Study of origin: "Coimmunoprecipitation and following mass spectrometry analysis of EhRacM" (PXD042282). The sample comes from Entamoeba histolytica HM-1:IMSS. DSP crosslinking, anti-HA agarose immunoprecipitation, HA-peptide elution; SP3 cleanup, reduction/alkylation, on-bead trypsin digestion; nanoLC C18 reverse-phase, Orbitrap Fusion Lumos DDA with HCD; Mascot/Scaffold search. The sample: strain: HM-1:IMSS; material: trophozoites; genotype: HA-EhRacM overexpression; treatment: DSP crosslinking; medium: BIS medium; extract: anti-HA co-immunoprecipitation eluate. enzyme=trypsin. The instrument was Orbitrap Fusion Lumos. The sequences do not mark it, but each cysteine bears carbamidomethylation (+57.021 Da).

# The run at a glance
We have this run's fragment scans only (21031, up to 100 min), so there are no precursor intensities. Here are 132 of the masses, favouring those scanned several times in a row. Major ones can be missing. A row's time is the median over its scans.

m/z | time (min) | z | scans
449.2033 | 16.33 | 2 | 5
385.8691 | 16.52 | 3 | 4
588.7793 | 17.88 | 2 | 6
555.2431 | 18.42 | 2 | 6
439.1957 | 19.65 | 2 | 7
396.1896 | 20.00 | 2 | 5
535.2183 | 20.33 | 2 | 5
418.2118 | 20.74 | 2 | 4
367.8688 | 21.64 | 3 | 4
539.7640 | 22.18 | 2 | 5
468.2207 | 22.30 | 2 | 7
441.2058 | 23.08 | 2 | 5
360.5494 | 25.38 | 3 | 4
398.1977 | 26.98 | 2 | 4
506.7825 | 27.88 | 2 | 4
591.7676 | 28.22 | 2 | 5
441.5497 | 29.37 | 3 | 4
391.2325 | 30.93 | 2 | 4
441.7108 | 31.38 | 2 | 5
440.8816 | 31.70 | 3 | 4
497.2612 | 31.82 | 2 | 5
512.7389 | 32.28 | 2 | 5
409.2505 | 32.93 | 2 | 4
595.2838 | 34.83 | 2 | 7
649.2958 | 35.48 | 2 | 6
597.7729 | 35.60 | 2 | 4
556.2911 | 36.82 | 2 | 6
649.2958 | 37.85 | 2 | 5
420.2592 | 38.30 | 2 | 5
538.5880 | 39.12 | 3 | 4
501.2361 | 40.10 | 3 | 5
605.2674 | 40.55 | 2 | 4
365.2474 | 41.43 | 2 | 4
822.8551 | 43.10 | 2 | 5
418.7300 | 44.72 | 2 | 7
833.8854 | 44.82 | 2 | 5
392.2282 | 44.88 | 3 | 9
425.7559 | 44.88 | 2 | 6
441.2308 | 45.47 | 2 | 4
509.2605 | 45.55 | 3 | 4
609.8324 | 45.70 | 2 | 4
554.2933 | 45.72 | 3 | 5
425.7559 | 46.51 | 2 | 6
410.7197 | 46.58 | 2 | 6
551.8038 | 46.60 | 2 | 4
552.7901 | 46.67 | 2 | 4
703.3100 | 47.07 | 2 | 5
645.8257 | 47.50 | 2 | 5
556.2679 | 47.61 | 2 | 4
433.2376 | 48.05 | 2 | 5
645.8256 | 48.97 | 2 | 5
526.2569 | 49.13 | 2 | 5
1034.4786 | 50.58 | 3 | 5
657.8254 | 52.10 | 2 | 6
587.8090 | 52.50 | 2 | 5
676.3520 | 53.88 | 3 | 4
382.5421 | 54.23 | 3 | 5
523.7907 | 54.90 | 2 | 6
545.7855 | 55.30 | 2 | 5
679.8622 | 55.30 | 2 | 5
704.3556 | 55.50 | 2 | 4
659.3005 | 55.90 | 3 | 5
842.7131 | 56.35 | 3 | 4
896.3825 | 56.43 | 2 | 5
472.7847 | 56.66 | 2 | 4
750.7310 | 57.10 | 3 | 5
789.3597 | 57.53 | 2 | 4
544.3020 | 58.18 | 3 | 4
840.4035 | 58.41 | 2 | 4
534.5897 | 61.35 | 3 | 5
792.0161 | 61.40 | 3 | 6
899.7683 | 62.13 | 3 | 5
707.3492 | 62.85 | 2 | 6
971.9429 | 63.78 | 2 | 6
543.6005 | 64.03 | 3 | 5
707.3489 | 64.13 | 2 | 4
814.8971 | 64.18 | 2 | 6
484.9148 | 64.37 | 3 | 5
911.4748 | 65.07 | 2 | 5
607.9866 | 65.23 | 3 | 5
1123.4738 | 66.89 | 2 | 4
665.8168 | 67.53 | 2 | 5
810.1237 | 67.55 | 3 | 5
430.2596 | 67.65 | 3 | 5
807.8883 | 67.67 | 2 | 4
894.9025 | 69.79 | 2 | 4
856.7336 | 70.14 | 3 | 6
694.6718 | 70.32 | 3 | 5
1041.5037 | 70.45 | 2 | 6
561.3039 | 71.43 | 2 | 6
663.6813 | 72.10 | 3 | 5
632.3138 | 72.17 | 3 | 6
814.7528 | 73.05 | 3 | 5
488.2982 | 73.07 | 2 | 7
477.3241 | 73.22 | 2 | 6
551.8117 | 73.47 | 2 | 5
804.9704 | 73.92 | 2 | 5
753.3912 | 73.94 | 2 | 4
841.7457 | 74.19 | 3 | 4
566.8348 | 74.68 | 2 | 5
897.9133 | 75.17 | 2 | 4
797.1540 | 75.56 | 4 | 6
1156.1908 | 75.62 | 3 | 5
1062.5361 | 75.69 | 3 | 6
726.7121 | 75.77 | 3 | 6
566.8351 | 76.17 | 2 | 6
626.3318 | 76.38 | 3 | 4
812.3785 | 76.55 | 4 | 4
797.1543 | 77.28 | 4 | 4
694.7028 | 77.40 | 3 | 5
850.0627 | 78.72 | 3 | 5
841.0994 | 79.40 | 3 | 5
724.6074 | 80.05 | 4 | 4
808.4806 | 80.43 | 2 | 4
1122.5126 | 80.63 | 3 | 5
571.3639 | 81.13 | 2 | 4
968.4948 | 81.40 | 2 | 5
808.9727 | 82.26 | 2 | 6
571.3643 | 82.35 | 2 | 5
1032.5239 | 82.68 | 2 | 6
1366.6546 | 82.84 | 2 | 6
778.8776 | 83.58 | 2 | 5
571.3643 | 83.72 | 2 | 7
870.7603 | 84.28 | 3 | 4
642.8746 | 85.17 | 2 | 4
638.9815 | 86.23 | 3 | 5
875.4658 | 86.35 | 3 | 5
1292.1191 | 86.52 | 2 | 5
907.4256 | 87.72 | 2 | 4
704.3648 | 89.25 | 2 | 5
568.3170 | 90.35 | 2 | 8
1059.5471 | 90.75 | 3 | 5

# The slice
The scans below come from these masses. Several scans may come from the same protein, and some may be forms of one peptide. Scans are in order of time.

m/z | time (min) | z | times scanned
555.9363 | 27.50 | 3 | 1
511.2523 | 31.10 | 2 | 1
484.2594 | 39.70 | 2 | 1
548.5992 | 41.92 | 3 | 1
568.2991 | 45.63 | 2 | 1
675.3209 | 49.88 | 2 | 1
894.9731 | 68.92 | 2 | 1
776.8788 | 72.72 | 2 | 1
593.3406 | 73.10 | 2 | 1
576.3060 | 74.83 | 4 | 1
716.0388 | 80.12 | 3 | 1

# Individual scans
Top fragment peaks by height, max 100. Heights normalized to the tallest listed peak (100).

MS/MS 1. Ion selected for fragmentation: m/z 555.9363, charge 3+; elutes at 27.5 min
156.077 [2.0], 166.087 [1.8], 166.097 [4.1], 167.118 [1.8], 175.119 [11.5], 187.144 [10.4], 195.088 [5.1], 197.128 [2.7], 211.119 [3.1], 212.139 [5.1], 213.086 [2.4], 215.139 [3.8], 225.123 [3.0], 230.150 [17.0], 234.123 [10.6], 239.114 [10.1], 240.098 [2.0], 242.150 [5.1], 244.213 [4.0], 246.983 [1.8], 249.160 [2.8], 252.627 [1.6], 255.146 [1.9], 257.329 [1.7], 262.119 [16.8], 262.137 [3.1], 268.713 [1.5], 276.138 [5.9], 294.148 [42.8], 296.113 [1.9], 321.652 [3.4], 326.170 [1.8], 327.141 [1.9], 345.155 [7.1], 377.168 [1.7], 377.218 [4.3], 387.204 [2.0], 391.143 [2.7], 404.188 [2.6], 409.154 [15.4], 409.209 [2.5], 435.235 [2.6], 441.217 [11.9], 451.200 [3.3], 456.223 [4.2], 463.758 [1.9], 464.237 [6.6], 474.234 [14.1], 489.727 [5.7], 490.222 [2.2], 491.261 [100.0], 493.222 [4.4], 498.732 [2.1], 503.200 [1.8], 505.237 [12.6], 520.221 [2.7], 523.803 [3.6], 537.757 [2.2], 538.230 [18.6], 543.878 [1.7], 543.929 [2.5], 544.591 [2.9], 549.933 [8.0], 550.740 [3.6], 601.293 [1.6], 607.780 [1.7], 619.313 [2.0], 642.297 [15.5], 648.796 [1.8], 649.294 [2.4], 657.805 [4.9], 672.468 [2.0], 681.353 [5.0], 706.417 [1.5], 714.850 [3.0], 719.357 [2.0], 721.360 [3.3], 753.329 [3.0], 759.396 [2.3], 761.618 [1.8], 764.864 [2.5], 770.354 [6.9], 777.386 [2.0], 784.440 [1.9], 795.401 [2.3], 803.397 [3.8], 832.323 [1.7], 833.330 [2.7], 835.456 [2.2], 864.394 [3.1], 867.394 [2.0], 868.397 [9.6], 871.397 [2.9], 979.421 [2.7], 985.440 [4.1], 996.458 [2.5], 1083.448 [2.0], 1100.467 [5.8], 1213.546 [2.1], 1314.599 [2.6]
Labelled peaks: 175.12: y1, 404.19: y3, 505.24: y4, 642.30: y5, 321.65: y5(2+), 770.35: y6, 871.40: y7, 985.44: y8, 493.22: y8(2+), 1100.47: y9, 550.74: y9(2+), 1213.55: y10, 1314.60: y11, 657.81: y11(2+), 764.86: y13(2+), 239.11: b2, 681.35: b6, 795.40: b7, 753.33: y6-NH3, 377.17: y6-NH3(2+), 1083.45: y9-NH3, 648.80: y11-H2O(2+), 649.29: y11-NH3(2+), 435.24: b4-H2O, 777.39: b7-H2O, 211.12: a2, 549.93: parent-H2O(3+)
Candidate peptides:
1) HTLTLDNTQHTNDR (confident)

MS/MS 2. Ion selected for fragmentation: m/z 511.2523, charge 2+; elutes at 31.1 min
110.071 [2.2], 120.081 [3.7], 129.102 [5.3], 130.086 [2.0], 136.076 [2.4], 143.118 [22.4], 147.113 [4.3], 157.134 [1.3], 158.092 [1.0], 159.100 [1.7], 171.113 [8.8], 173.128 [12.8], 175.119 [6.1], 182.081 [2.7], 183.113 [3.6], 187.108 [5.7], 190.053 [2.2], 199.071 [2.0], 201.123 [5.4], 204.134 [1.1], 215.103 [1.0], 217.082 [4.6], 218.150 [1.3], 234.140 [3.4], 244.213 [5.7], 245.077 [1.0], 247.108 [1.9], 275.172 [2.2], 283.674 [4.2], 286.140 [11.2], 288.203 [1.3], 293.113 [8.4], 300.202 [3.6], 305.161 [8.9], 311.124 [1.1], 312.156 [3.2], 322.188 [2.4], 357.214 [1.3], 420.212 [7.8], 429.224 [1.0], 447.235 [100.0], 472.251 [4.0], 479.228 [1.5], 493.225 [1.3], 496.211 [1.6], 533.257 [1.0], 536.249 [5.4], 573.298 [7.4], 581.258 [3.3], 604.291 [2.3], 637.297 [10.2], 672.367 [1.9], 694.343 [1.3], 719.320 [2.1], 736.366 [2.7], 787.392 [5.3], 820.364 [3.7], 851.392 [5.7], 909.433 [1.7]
Labelled peaks: 147.11: y1, 204.13: y2, 275.17: y3, 479.23: y5, 536.25: y6, 637.30: y7, 736.37: y8, 851.39: y9, 171.11: b2, 286.14: b3, 129.10: y1-H2O, 130.09: y1-NH3, 187.11: y2-NH3, 472.25: y6-CH4SO, 573.30: y7-CH4SO, 672.37: y8-CH4SO, 787.39: y9-CH4SO, 143.12: a2
Candidate peptides:
1) GIDVTGGM[Oxidation]AGK (confident)
Apparently also in the isolation window: SLTDAADEAK [z=2] - 201.12: b2, 218.15: y2, 533.26: y5, 604.29: y6, 719.32: y7, 820.36: y8

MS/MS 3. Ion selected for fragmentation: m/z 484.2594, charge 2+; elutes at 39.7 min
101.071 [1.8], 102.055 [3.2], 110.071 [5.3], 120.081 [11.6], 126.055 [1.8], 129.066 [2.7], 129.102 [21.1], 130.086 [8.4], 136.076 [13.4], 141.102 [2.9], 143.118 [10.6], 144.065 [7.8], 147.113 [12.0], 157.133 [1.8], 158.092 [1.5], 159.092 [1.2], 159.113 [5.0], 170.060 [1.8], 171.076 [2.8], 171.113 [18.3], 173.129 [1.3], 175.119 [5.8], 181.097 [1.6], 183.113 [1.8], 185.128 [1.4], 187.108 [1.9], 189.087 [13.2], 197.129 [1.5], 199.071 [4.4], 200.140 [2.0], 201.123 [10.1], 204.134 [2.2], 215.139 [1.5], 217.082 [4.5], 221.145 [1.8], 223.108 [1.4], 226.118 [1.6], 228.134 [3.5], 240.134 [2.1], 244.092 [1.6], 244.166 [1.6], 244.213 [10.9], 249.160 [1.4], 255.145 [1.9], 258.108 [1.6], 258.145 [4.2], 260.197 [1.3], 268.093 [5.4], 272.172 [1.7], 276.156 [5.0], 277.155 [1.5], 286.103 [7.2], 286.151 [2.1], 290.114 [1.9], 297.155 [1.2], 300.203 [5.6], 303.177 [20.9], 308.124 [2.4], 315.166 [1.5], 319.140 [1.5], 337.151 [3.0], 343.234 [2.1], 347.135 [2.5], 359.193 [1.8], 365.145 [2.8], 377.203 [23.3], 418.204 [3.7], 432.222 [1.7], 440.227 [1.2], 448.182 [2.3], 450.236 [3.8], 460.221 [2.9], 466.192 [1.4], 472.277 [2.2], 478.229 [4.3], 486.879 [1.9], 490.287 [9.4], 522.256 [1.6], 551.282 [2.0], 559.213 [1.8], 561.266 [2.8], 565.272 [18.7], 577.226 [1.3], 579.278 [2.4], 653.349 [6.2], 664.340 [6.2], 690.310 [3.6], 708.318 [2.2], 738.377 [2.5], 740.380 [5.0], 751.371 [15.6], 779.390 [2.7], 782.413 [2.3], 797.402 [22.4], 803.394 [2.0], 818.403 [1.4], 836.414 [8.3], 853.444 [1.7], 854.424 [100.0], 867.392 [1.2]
Labelled peaks: 147.11: y1, 276.16: y2, 377.20: y3, 490.29: y4, 653.35: y5, 740.38: y6, 797.40: y7, 854.42: y8, 171.11: b2, 228.13: b3, 315.17: b4, 478.23: b5, 129.10: y1-H2O, 130.09: y1-NH3, 258.15: y2-H2O, 359.19: y3-H2O, 472.28: y4-H2O, 779.39: y7-H2O, 836.41: y8-H2O, 297.16: b4-H2O, 460.22: b5-H2O, 803.39: b8-H2O, 143.12: a2, 200.14: a3, 450.24: a5, 197.13: internal LT-H2O, 215.14: internal LT, 249.16: internal YL-CO, 277.16: internal YL, 290.11: internal GSY-H2O, 308.12: internal GSY, 365.15: internal GGSY, 102.06: immonium E, 136.08: immonium Y
Candidate peptides:
1) IGGSYLTEK (confident)

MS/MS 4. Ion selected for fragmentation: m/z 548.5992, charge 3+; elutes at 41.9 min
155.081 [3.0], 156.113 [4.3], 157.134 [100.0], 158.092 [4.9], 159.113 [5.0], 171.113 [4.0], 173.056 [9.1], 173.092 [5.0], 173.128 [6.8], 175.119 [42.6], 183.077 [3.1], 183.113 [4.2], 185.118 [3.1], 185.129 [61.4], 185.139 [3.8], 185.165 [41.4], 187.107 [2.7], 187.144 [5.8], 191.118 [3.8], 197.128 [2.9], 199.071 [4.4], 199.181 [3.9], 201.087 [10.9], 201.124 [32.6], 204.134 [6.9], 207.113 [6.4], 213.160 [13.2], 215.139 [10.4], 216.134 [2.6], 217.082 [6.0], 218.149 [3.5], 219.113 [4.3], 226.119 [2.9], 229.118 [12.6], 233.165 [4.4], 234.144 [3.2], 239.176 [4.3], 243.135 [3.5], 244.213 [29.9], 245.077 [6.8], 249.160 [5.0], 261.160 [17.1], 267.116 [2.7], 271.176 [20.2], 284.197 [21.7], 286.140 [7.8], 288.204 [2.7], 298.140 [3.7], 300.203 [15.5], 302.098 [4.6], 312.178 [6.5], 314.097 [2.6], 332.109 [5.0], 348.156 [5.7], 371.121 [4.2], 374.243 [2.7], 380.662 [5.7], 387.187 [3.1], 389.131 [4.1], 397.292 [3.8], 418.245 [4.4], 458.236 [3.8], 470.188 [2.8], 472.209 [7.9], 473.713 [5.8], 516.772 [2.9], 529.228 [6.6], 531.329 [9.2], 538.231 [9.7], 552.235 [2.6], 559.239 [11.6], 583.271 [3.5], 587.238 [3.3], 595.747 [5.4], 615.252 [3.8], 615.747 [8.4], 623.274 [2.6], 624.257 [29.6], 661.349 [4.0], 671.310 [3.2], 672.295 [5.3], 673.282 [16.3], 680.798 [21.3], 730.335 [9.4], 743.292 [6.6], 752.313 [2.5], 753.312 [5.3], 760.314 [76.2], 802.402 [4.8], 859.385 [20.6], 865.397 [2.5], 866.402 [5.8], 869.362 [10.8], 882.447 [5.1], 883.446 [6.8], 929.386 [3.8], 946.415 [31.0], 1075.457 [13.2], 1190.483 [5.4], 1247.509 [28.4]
Labelled peaks: 175.12: y1, 312.18: y2, 472.21: y3, 559.24: y4, 673.28: y5, 760.31: y6, 380.66: y6(2+), 859.39: y7, 946.42: y8, 473.71: y8(2+), 1075.46: y9, 538.23: y9(2+), 1190.48: y10, 595.75: y10(2+), 1247.51: y11, 624.26: y11(2+), 680.80: y12(2+), 730.34: y13(2+), 185.13: b2, 284.20: b3, 158.09: y1-NH3, 743.29: y6-NH3, 929.39: y8-NH3, 529.23: y9-H2O(2+), 587.24: y10-NH3(2+), 615.25: y11-H2O(2+), 615.75: y11-NH3(2+), 157.13: a2, 159.11: internal SV-CO, 171.11: internal LG, 173.06: internal GD, 185.17: internal IV-CO, 187.11: internal SV, 199.07: internal ES-H2O, 213.16: internal IV, 217.08: internal ES, 245.08: internal DE, 286.14: internal LGD, 302.10: internal GDE, 314.10: internal DES-H2O, 332.11: internal DES, 389.13: internal GDES
Candidate peptides:
1) AIVLGDESVSNSCHR (confident)
Apparently also in the isolation window: DLLEAM[Oxidation]EEK [z=2] - 229.12: b2, 552.24: y4, 623.27: y5, 752.31: y6, 865.40: y7

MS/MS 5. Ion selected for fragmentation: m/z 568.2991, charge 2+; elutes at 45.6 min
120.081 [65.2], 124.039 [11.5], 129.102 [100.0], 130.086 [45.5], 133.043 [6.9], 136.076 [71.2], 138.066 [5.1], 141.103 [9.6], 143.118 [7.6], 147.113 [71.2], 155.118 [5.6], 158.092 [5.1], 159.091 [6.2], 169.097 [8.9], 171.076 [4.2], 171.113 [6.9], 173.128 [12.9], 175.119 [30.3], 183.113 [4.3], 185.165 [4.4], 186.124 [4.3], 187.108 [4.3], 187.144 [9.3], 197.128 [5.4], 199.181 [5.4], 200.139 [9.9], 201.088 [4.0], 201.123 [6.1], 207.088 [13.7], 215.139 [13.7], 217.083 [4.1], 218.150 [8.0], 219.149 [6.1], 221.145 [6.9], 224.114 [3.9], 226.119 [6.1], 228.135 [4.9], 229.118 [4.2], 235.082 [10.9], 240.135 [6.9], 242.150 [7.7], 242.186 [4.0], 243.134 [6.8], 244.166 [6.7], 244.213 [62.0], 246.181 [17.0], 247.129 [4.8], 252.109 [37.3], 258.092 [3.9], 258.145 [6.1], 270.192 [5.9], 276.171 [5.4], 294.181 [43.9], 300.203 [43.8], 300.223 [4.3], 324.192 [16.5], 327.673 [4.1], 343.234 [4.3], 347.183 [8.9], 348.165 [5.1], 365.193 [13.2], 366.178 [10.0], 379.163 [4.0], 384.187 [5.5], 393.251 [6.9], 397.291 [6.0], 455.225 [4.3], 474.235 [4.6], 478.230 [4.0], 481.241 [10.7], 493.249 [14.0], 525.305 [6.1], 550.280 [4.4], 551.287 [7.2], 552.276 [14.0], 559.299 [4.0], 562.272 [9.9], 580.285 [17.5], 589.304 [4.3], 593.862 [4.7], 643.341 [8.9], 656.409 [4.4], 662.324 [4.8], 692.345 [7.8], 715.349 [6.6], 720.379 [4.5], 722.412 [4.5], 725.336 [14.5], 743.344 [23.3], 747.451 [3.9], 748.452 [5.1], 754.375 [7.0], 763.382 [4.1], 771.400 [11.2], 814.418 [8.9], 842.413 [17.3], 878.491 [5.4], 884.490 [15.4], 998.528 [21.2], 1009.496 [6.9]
Labelled peaks: 147.11: y1, 294.18: y2, 393.25: y3, 643.34: y5, 771.40: y6, 884.49: y7, 998.53: y8, 252.11: b2, 365.19: b3, 493.25: b4, 247.13: b4(2+), 580.29: b5, 743.34: b6, 842.41: b7, 129.10: y1-H2O, 130.09: y1-NH3, 276.17: y2-H2O, 754.38: y6-NH3, 235.08: b2-NH3, 347.18: b3-H2O, 348.17: b3-NH3, 562.27: b5-H2O, 725.34: b6-H2O, 224.11: a2, 715.35: a6, 814.42: a7, 559.30: parent-H2O(2+), 200.14: internal NI-CO, 228.14: internal NI, 242.15: internal IQ, 379.16: internal QSY, 478.23: internal QSYV, 120.08: immonium F, 136.08: immonium Y
Candidate peptides:
1) HNIQSYVFK (confident)

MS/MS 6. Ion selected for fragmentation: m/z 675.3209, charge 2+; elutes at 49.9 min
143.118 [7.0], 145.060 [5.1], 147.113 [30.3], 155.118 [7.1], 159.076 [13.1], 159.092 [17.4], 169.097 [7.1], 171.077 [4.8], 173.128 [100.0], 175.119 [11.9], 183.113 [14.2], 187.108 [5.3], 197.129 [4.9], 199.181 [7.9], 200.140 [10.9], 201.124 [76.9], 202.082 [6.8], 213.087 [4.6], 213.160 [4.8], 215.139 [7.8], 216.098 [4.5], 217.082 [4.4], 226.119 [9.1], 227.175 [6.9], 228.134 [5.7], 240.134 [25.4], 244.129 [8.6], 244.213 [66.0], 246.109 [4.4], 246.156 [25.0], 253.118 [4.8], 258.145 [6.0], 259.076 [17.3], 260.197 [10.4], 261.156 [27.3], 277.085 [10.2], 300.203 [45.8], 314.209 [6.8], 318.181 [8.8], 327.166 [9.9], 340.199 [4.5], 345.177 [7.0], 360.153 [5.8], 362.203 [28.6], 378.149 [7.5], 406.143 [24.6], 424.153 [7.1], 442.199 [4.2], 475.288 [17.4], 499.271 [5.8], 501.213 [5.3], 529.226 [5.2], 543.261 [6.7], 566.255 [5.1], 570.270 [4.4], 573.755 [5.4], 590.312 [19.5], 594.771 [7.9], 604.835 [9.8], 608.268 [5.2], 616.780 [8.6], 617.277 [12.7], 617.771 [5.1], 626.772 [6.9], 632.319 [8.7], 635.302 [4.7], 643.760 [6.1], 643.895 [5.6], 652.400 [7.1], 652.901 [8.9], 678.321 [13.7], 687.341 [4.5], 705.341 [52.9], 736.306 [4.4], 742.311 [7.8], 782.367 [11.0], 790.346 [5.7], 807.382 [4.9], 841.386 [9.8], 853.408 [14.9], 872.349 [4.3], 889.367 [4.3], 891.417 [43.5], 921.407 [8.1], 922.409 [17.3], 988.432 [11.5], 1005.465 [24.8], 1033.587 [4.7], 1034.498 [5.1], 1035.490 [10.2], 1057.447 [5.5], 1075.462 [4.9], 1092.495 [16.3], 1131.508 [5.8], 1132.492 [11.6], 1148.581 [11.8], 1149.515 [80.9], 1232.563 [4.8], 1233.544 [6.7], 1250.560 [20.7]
Labelled peaks: 147.11: y1, 261.16: y2, 362.20: y3, 475.29: y4, 590.31: y5, 705.34: y6, 891.42: y7, 1005.47: y8, 1092.50: y9, 1149.52: y10, 1250.56: y11, 201.12: b2, 258.15: b3, 345.18: b4, 988.43: b9, 244.13: y2-NH3, 1075.46: y9-NH3, 1131.51: y10-H2O, 1132.49: y10-NH3, 566.26: y10-H2O(2+), 1232.56: y11-H2O, 1233.54: y11-NH3, 616.78: y11-H2O(2+), 617.28: y11-NH3(2+), 183.11: b2-H2O, 240.13: b3-H2O, 327.17: b4-H2O, 742.31: b7-H2O, 173.13: a2, 145.06: internal GS, 159.08: internal TG, 197.13: internal LT-H2O, 202.08: internal SN, 215.14: internal LT, 216.10: internal TN, 246.11: internal TGS, 360.15: internal TGSN, 159.09: immonium W
Candidate peptides:
1) VTGSNWDDLTNK (confident)
Apparently also in the isolation window: FVGHEGDVM[Oxidation]SVAFSADNTK [z=3] - 570.27: b5, 635.30: y6, 782.37: y7, 841.39: b8, 853.41: y8

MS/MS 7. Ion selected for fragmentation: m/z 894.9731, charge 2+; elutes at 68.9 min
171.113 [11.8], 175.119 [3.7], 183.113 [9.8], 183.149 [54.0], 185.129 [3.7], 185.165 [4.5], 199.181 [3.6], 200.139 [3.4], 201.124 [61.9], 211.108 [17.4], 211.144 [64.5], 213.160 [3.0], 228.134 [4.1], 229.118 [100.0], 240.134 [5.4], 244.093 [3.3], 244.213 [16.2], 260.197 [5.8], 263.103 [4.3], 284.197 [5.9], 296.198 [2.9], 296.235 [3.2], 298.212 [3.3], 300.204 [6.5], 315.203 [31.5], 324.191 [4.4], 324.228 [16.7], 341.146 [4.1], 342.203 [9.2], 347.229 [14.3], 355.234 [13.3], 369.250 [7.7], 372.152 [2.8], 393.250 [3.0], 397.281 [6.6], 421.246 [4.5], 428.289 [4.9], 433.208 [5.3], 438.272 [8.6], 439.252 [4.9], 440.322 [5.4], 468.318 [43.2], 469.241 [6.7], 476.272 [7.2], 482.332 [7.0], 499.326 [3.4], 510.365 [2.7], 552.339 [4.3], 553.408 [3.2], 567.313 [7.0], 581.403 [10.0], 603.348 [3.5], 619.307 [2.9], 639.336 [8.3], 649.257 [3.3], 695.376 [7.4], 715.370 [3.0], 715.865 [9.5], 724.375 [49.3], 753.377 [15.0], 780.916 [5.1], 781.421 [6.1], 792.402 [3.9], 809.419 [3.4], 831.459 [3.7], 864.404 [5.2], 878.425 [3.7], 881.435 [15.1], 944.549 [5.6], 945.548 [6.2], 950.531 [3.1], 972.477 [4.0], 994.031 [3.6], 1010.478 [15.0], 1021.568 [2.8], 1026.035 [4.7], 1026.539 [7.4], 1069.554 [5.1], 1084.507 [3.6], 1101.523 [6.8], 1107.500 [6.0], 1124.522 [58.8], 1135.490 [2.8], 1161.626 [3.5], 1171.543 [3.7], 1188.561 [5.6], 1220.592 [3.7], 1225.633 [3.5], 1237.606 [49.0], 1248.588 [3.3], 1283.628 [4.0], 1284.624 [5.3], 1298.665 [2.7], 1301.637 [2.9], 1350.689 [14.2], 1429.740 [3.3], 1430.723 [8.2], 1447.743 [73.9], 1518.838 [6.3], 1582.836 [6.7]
Labelled peaks: 260.20: y2, 347.23: y3, 476.27: y4, 639.34: y5, 753.38: y6, 881.44: y7, 1010.48: y8, 1124.52: y9, 1237.61: y10, 619.31: y10(2+), 1350.69: y11, 1447.74: y12, 724.38: y12(2+), 780.92: y13(2+), 229.12: b2, 342.20: b3, 439.25: b4, 552.34: b5, 864.40: y7-NH3, 1107.50: y9-NH3, 1429.74: y12-H2O, 1430.72: y12-NH3, 715.37: y12-H2O(2+), 715.87: y12-NH3(2+), 211.11: b2-H2O, 324.19: b3-H2O, 421.25: b4-H2O, 201.12: a2, 183.15: internal IP-CO, 185.17: internal VI-CO, 200.14: internal IN-CO, 211.14: internal IP, 213.16: internal VI, 228.13: internal IN, 244.09: internal NE, 324.23: internal IPL, 372.15: internal NEQ, 438.27: internal PLIN, 567.31: internal PLINE, 695.38: internal PLINEQ, 781.42: y13(2+) M+1
Candidate peptides:
1) EVIPLINEQNYESIK (confident)

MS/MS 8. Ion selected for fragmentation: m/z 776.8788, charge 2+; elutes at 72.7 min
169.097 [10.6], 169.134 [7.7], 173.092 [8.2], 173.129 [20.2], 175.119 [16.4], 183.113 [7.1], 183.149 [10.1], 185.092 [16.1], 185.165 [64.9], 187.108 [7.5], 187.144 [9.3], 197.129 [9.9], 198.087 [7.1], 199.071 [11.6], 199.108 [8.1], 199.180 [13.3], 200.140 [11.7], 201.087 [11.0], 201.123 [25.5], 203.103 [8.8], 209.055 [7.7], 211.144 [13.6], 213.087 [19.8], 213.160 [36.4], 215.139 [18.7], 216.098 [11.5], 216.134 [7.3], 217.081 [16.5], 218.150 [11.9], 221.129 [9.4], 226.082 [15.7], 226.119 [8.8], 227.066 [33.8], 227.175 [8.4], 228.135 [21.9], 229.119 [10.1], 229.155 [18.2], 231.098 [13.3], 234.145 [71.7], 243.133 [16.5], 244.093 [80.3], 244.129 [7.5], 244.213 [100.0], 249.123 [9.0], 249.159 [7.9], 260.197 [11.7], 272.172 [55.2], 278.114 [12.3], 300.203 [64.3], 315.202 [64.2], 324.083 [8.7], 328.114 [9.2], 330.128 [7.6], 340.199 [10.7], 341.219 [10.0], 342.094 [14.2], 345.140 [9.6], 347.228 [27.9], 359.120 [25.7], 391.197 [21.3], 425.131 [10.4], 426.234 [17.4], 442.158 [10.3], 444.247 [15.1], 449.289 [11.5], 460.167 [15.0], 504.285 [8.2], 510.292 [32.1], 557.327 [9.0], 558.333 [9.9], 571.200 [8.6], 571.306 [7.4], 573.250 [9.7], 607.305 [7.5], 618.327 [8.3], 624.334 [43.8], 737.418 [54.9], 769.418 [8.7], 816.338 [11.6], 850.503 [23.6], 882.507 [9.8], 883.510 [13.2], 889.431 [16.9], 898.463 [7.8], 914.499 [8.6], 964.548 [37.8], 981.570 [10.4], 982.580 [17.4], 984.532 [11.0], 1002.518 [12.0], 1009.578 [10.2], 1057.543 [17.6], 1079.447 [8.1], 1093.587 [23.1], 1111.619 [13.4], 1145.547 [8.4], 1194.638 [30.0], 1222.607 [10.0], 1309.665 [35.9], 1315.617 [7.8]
Labelled peaks: 234.15: y2, 347.23: y3, 510.29: y4, 624.33: y5, 737.42: y6, 850.50: y7, 964.55: y8, 1093.59: y9, 1194.64: y10, 1309.67: y11, 244.09: b2, 359.12: b3, 460.17: b4, 816.34: b7, 216.13: y2-H2O, 607.31: y5-NH3, 226.08: b2-H2O, 227.07: b2-NH3, 342.09: b3-NH3, 442.16: b4-H2O, 571.20: b5-H2O, 216.10: a2, 341.22: internal NLL, 345.14: internal QDT, 391.20: internal LNY, 504.29: internal LLNY
Candidate peptides:
1) DQDTENLLNYISK (confident)
Apparently also in the isolation window: VIIGDRDLVETEADQILEPAK [z=3] - 213.16: b2, 218.15: y2, 315.20: y3, 444.25: y4, 557.33: y5, 769.42: b7, 882.51: b8, 981.57: b9, 984.53: y9

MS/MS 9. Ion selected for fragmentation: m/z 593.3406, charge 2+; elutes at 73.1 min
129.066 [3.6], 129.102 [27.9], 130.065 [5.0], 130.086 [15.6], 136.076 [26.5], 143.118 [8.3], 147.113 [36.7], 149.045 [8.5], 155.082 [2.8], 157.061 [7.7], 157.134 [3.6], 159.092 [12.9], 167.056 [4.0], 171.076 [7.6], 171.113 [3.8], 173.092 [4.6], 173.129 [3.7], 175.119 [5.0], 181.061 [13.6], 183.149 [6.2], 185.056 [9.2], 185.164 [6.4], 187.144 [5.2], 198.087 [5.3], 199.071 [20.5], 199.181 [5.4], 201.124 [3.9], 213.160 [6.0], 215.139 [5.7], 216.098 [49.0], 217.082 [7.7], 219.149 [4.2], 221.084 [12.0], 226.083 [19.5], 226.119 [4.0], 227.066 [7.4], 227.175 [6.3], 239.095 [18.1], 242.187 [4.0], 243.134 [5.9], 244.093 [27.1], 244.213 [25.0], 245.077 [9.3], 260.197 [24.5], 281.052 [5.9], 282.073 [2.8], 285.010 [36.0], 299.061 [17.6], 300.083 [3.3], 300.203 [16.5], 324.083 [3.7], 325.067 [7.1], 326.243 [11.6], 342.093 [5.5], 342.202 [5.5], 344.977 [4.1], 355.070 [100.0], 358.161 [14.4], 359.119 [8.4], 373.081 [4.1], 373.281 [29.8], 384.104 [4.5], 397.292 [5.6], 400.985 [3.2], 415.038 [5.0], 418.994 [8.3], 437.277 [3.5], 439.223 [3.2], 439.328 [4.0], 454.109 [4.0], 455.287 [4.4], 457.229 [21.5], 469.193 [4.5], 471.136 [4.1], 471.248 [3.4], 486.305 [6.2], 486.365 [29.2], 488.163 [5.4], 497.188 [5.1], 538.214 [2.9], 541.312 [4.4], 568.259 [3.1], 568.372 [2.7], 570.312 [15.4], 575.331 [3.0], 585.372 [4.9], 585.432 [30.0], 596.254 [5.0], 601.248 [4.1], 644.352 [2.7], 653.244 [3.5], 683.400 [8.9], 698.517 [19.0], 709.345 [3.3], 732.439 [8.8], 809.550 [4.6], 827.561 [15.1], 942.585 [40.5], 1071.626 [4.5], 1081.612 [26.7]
Labelled peaks: 147.11: y1, 260.20: y2, 373.28: y3, 486.37: y4, 585.43: y5, 698.52: y6, 827.56: y7, 942.59: y8, 1071.63: y9, 244.09: b2, 359.12: b3, 488.16: b4, 601.25: b5, 129.10: y1-H2O, 130.09: y1-NH3, 242.19: y2-H2O, 809.55: y7-H2O, 226.08: b2-H2O, 227.07: b2-NH3, 342.09: b3-NH3, 471.14: b4-NH3, 216.10: a2, 326.24: internal LVI, 342.20: internal ELV, 358.16: internal DEL, 439.33: internal LVIL, 455.29: internal ELVI, 457.23: internal DELV
Candidate peptides:
1) NEDELVILLK (confident)

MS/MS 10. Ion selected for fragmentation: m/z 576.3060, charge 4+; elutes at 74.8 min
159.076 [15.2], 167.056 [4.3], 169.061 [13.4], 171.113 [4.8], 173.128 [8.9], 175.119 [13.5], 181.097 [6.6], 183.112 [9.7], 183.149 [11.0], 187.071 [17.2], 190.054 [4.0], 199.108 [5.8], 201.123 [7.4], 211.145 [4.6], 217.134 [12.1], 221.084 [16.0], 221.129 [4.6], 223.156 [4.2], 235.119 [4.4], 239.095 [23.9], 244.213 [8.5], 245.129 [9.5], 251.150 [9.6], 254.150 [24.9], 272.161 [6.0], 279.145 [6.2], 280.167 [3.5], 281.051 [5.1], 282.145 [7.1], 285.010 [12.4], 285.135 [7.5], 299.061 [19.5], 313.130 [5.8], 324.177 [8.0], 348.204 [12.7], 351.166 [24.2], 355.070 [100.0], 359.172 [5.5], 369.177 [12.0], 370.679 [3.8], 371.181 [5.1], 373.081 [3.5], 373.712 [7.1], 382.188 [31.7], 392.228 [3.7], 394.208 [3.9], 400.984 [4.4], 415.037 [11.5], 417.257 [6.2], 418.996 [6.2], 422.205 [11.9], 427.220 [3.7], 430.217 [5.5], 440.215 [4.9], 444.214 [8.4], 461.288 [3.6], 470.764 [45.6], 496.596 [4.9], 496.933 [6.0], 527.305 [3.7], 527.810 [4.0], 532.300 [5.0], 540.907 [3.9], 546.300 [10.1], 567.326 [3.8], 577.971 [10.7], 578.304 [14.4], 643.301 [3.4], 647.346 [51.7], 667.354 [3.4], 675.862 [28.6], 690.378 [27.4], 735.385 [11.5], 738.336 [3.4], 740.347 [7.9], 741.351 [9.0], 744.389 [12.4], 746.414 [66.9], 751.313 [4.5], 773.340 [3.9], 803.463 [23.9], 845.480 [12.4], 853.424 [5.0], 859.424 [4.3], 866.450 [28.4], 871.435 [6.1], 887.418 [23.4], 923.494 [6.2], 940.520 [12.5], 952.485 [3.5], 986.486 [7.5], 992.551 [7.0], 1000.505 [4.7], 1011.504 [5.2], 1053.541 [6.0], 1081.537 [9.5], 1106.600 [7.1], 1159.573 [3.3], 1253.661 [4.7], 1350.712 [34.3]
Labelled peaks: 175.12: y1, 417.26: y3, 546.30: y4, 647.35: y5, 324.18: y5(2+), 746.41: y6, 373.71: y6(2+), 845.48: y7, 992.55: y8, 1106.60: y9, 1253.66: y10, 1350.71: y11, 675.86: y11(2+), 744.39: y12(2+), 496.60: y12(3+), 866.45: y14(2+), 577.97: y14(3+), 187.07: b2, 952.49: b9, 1000.51: b18(2+), 667.35: y11-NH3(2+), 735.39: y12-H2O(2+), 169.06: b2-H2O, 282.15: b3-H2O, 369.18: b4-H2O, 440.22: b5-H2O, 159.08: a2, 272.16: a3, 359.17: internal PFN, 382.19: internal PFH, 740.35: internal PFHPFN, 496.93: y12(3+) M+1, 578.30: y14(3+) M+1
Candidate peptides:
1) EGISAIPFHPFNFVVTENKR (confident)

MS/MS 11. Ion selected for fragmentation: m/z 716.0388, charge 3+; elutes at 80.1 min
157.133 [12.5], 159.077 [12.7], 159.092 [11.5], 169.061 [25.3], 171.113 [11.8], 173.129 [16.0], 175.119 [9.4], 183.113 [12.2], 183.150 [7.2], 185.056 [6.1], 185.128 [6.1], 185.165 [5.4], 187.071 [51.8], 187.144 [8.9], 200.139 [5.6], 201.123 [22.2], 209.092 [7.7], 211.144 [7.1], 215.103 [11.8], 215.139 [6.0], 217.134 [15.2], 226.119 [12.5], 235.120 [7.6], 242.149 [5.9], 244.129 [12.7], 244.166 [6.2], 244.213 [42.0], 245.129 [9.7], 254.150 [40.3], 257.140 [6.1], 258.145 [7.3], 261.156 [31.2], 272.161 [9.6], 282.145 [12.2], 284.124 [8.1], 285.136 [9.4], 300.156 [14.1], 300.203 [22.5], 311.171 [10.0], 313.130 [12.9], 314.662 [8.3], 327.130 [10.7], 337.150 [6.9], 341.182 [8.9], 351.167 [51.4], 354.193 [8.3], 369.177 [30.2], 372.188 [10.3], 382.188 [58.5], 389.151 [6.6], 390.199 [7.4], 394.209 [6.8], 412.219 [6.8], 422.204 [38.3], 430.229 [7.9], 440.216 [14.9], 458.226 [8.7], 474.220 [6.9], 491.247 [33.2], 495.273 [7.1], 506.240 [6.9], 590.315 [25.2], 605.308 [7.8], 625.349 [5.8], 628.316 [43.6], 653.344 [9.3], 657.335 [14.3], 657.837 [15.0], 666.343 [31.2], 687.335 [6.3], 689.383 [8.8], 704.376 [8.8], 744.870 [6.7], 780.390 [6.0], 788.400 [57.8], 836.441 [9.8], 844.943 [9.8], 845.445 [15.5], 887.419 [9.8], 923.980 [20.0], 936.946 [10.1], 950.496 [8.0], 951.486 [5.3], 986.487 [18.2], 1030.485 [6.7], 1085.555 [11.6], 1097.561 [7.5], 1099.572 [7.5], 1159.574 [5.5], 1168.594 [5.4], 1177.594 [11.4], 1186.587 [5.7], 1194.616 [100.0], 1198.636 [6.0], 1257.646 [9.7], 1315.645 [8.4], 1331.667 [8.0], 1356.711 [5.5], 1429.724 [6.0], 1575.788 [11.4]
Relative to scan 10, this peptide measures about 156.10 Da lighter. Shared peaks include scan 10's b2. Shifted by that mass: scan 10's y3 to 261.16 (y2 here), y4 to 390.20 (y3 here), y5 to 491.25 (y4 here), y6 to 590.32 (y5 here), y7 to 689.38 (y6 here).
Labelled peaks: 261.16: y2, 390.20: y3, 491.25: y4, 590.32: y5, 689.38: y6, 950.50: y8, 1097.56: y9, 1194.62: y10, 1331.67: y11, 666.34: y11(2+), 1575.79: y13, 788.40: y13(2+), 844.94: y14(2+), 923.98: y16(2+), 187.07: b2, 300.16: b3, 458.23: b5, 244.13: y2-NH3, 372.19: y3-H2O, 474.22: y4-NH3, 1177.59: y10-NH3, 657.34: y11-H2O(2+), 169.06: b2-H2O, 282.15: b3-H2O, 369.18: b4-H2O, 440.22: b5-H2O, 159.08: a2, 272.16: a3, 430.23: a5, 157.13: internal AI-CO, 171.11: internal GI, 173.13: internal IS-CO, 183.11: internal IS-H2O, 183.15: internal IP-CO, 185.13: internal AI, 201.12: internal IS, 211.14: internal IP, 217.13: internal PF-CO, 235.12: internal HP, 245.13: internal PF, 257.14: internal FH-CO, 258.15: internal GIS, 285.14: internal FH, 382.19: internal PFH, 495.27: internal IPFH, 506.24: internal PFNF, 605.31: internal PFNFV, 704.38: internal PFNFVV, 657.84: y11-H2O(2+) M+1, 845.45: y14(2+) M+1
Candidate peptides:
1) EGISAIPFHPFNFVVTENK (confident)

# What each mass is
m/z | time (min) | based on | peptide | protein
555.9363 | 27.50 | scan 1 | HTLTLDNTQHTNDR | Ras family protein (C4M7R6)
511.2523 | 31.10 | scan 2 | GIDVTGGM[Oxidation]AGK | Isopentenyl phosphate kinase (C4LUR5)
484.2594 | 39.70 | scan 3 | IGGSYLTEK | Isopentenyl phosphate kinase (C4LUR5)
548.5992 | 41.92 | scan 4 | AIVLGDESVSNSCHR | Ras family protein (C4M7R6)
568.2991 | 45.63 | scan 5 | HNIQSYVFK | Isopentenyl phosphate kinase (C4LUR5)
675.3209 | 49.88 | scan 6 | VTGSNWDDLTNK | Ras family protein (C4M7R6)
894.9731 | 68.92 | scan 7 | EVIPLINEQNYESIK | Isopentenyl phosphate kinase (C4LUR5)
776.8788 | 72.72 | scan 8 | DQDTENLLNYISK | Ras family protein (C4M7R6)
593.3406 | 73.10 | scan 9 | NEDELVILLK | Ras family protein (C4M7R6)
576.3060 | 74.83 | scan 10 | EGISAIPFHPFNFVVTENKR | Isopentenyl phosphate kinase (C4LUR5)
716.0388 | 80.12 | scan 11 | EGISAIPFHPFNFVVTENK | Isopentenyl phosphate kinase (C4LUR5)

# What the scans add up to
- Scans 1, 4, 6, 8 and 9: 5 peptides of Ras family protein (EHI_079250, C4M7R6). These scans cover residues 217-241, 350-362, 371-382 and 412-425 of its 474 residues.
- Scans 2, 3, 5, 7, 10 and 11: 6 peptides of Isopentenyl phosphate kinase (EHI_178490, C4LUR5). These scans cover residues 12-20, 100-119, 187-201, 209-219 and 230-238 of its 259 residues.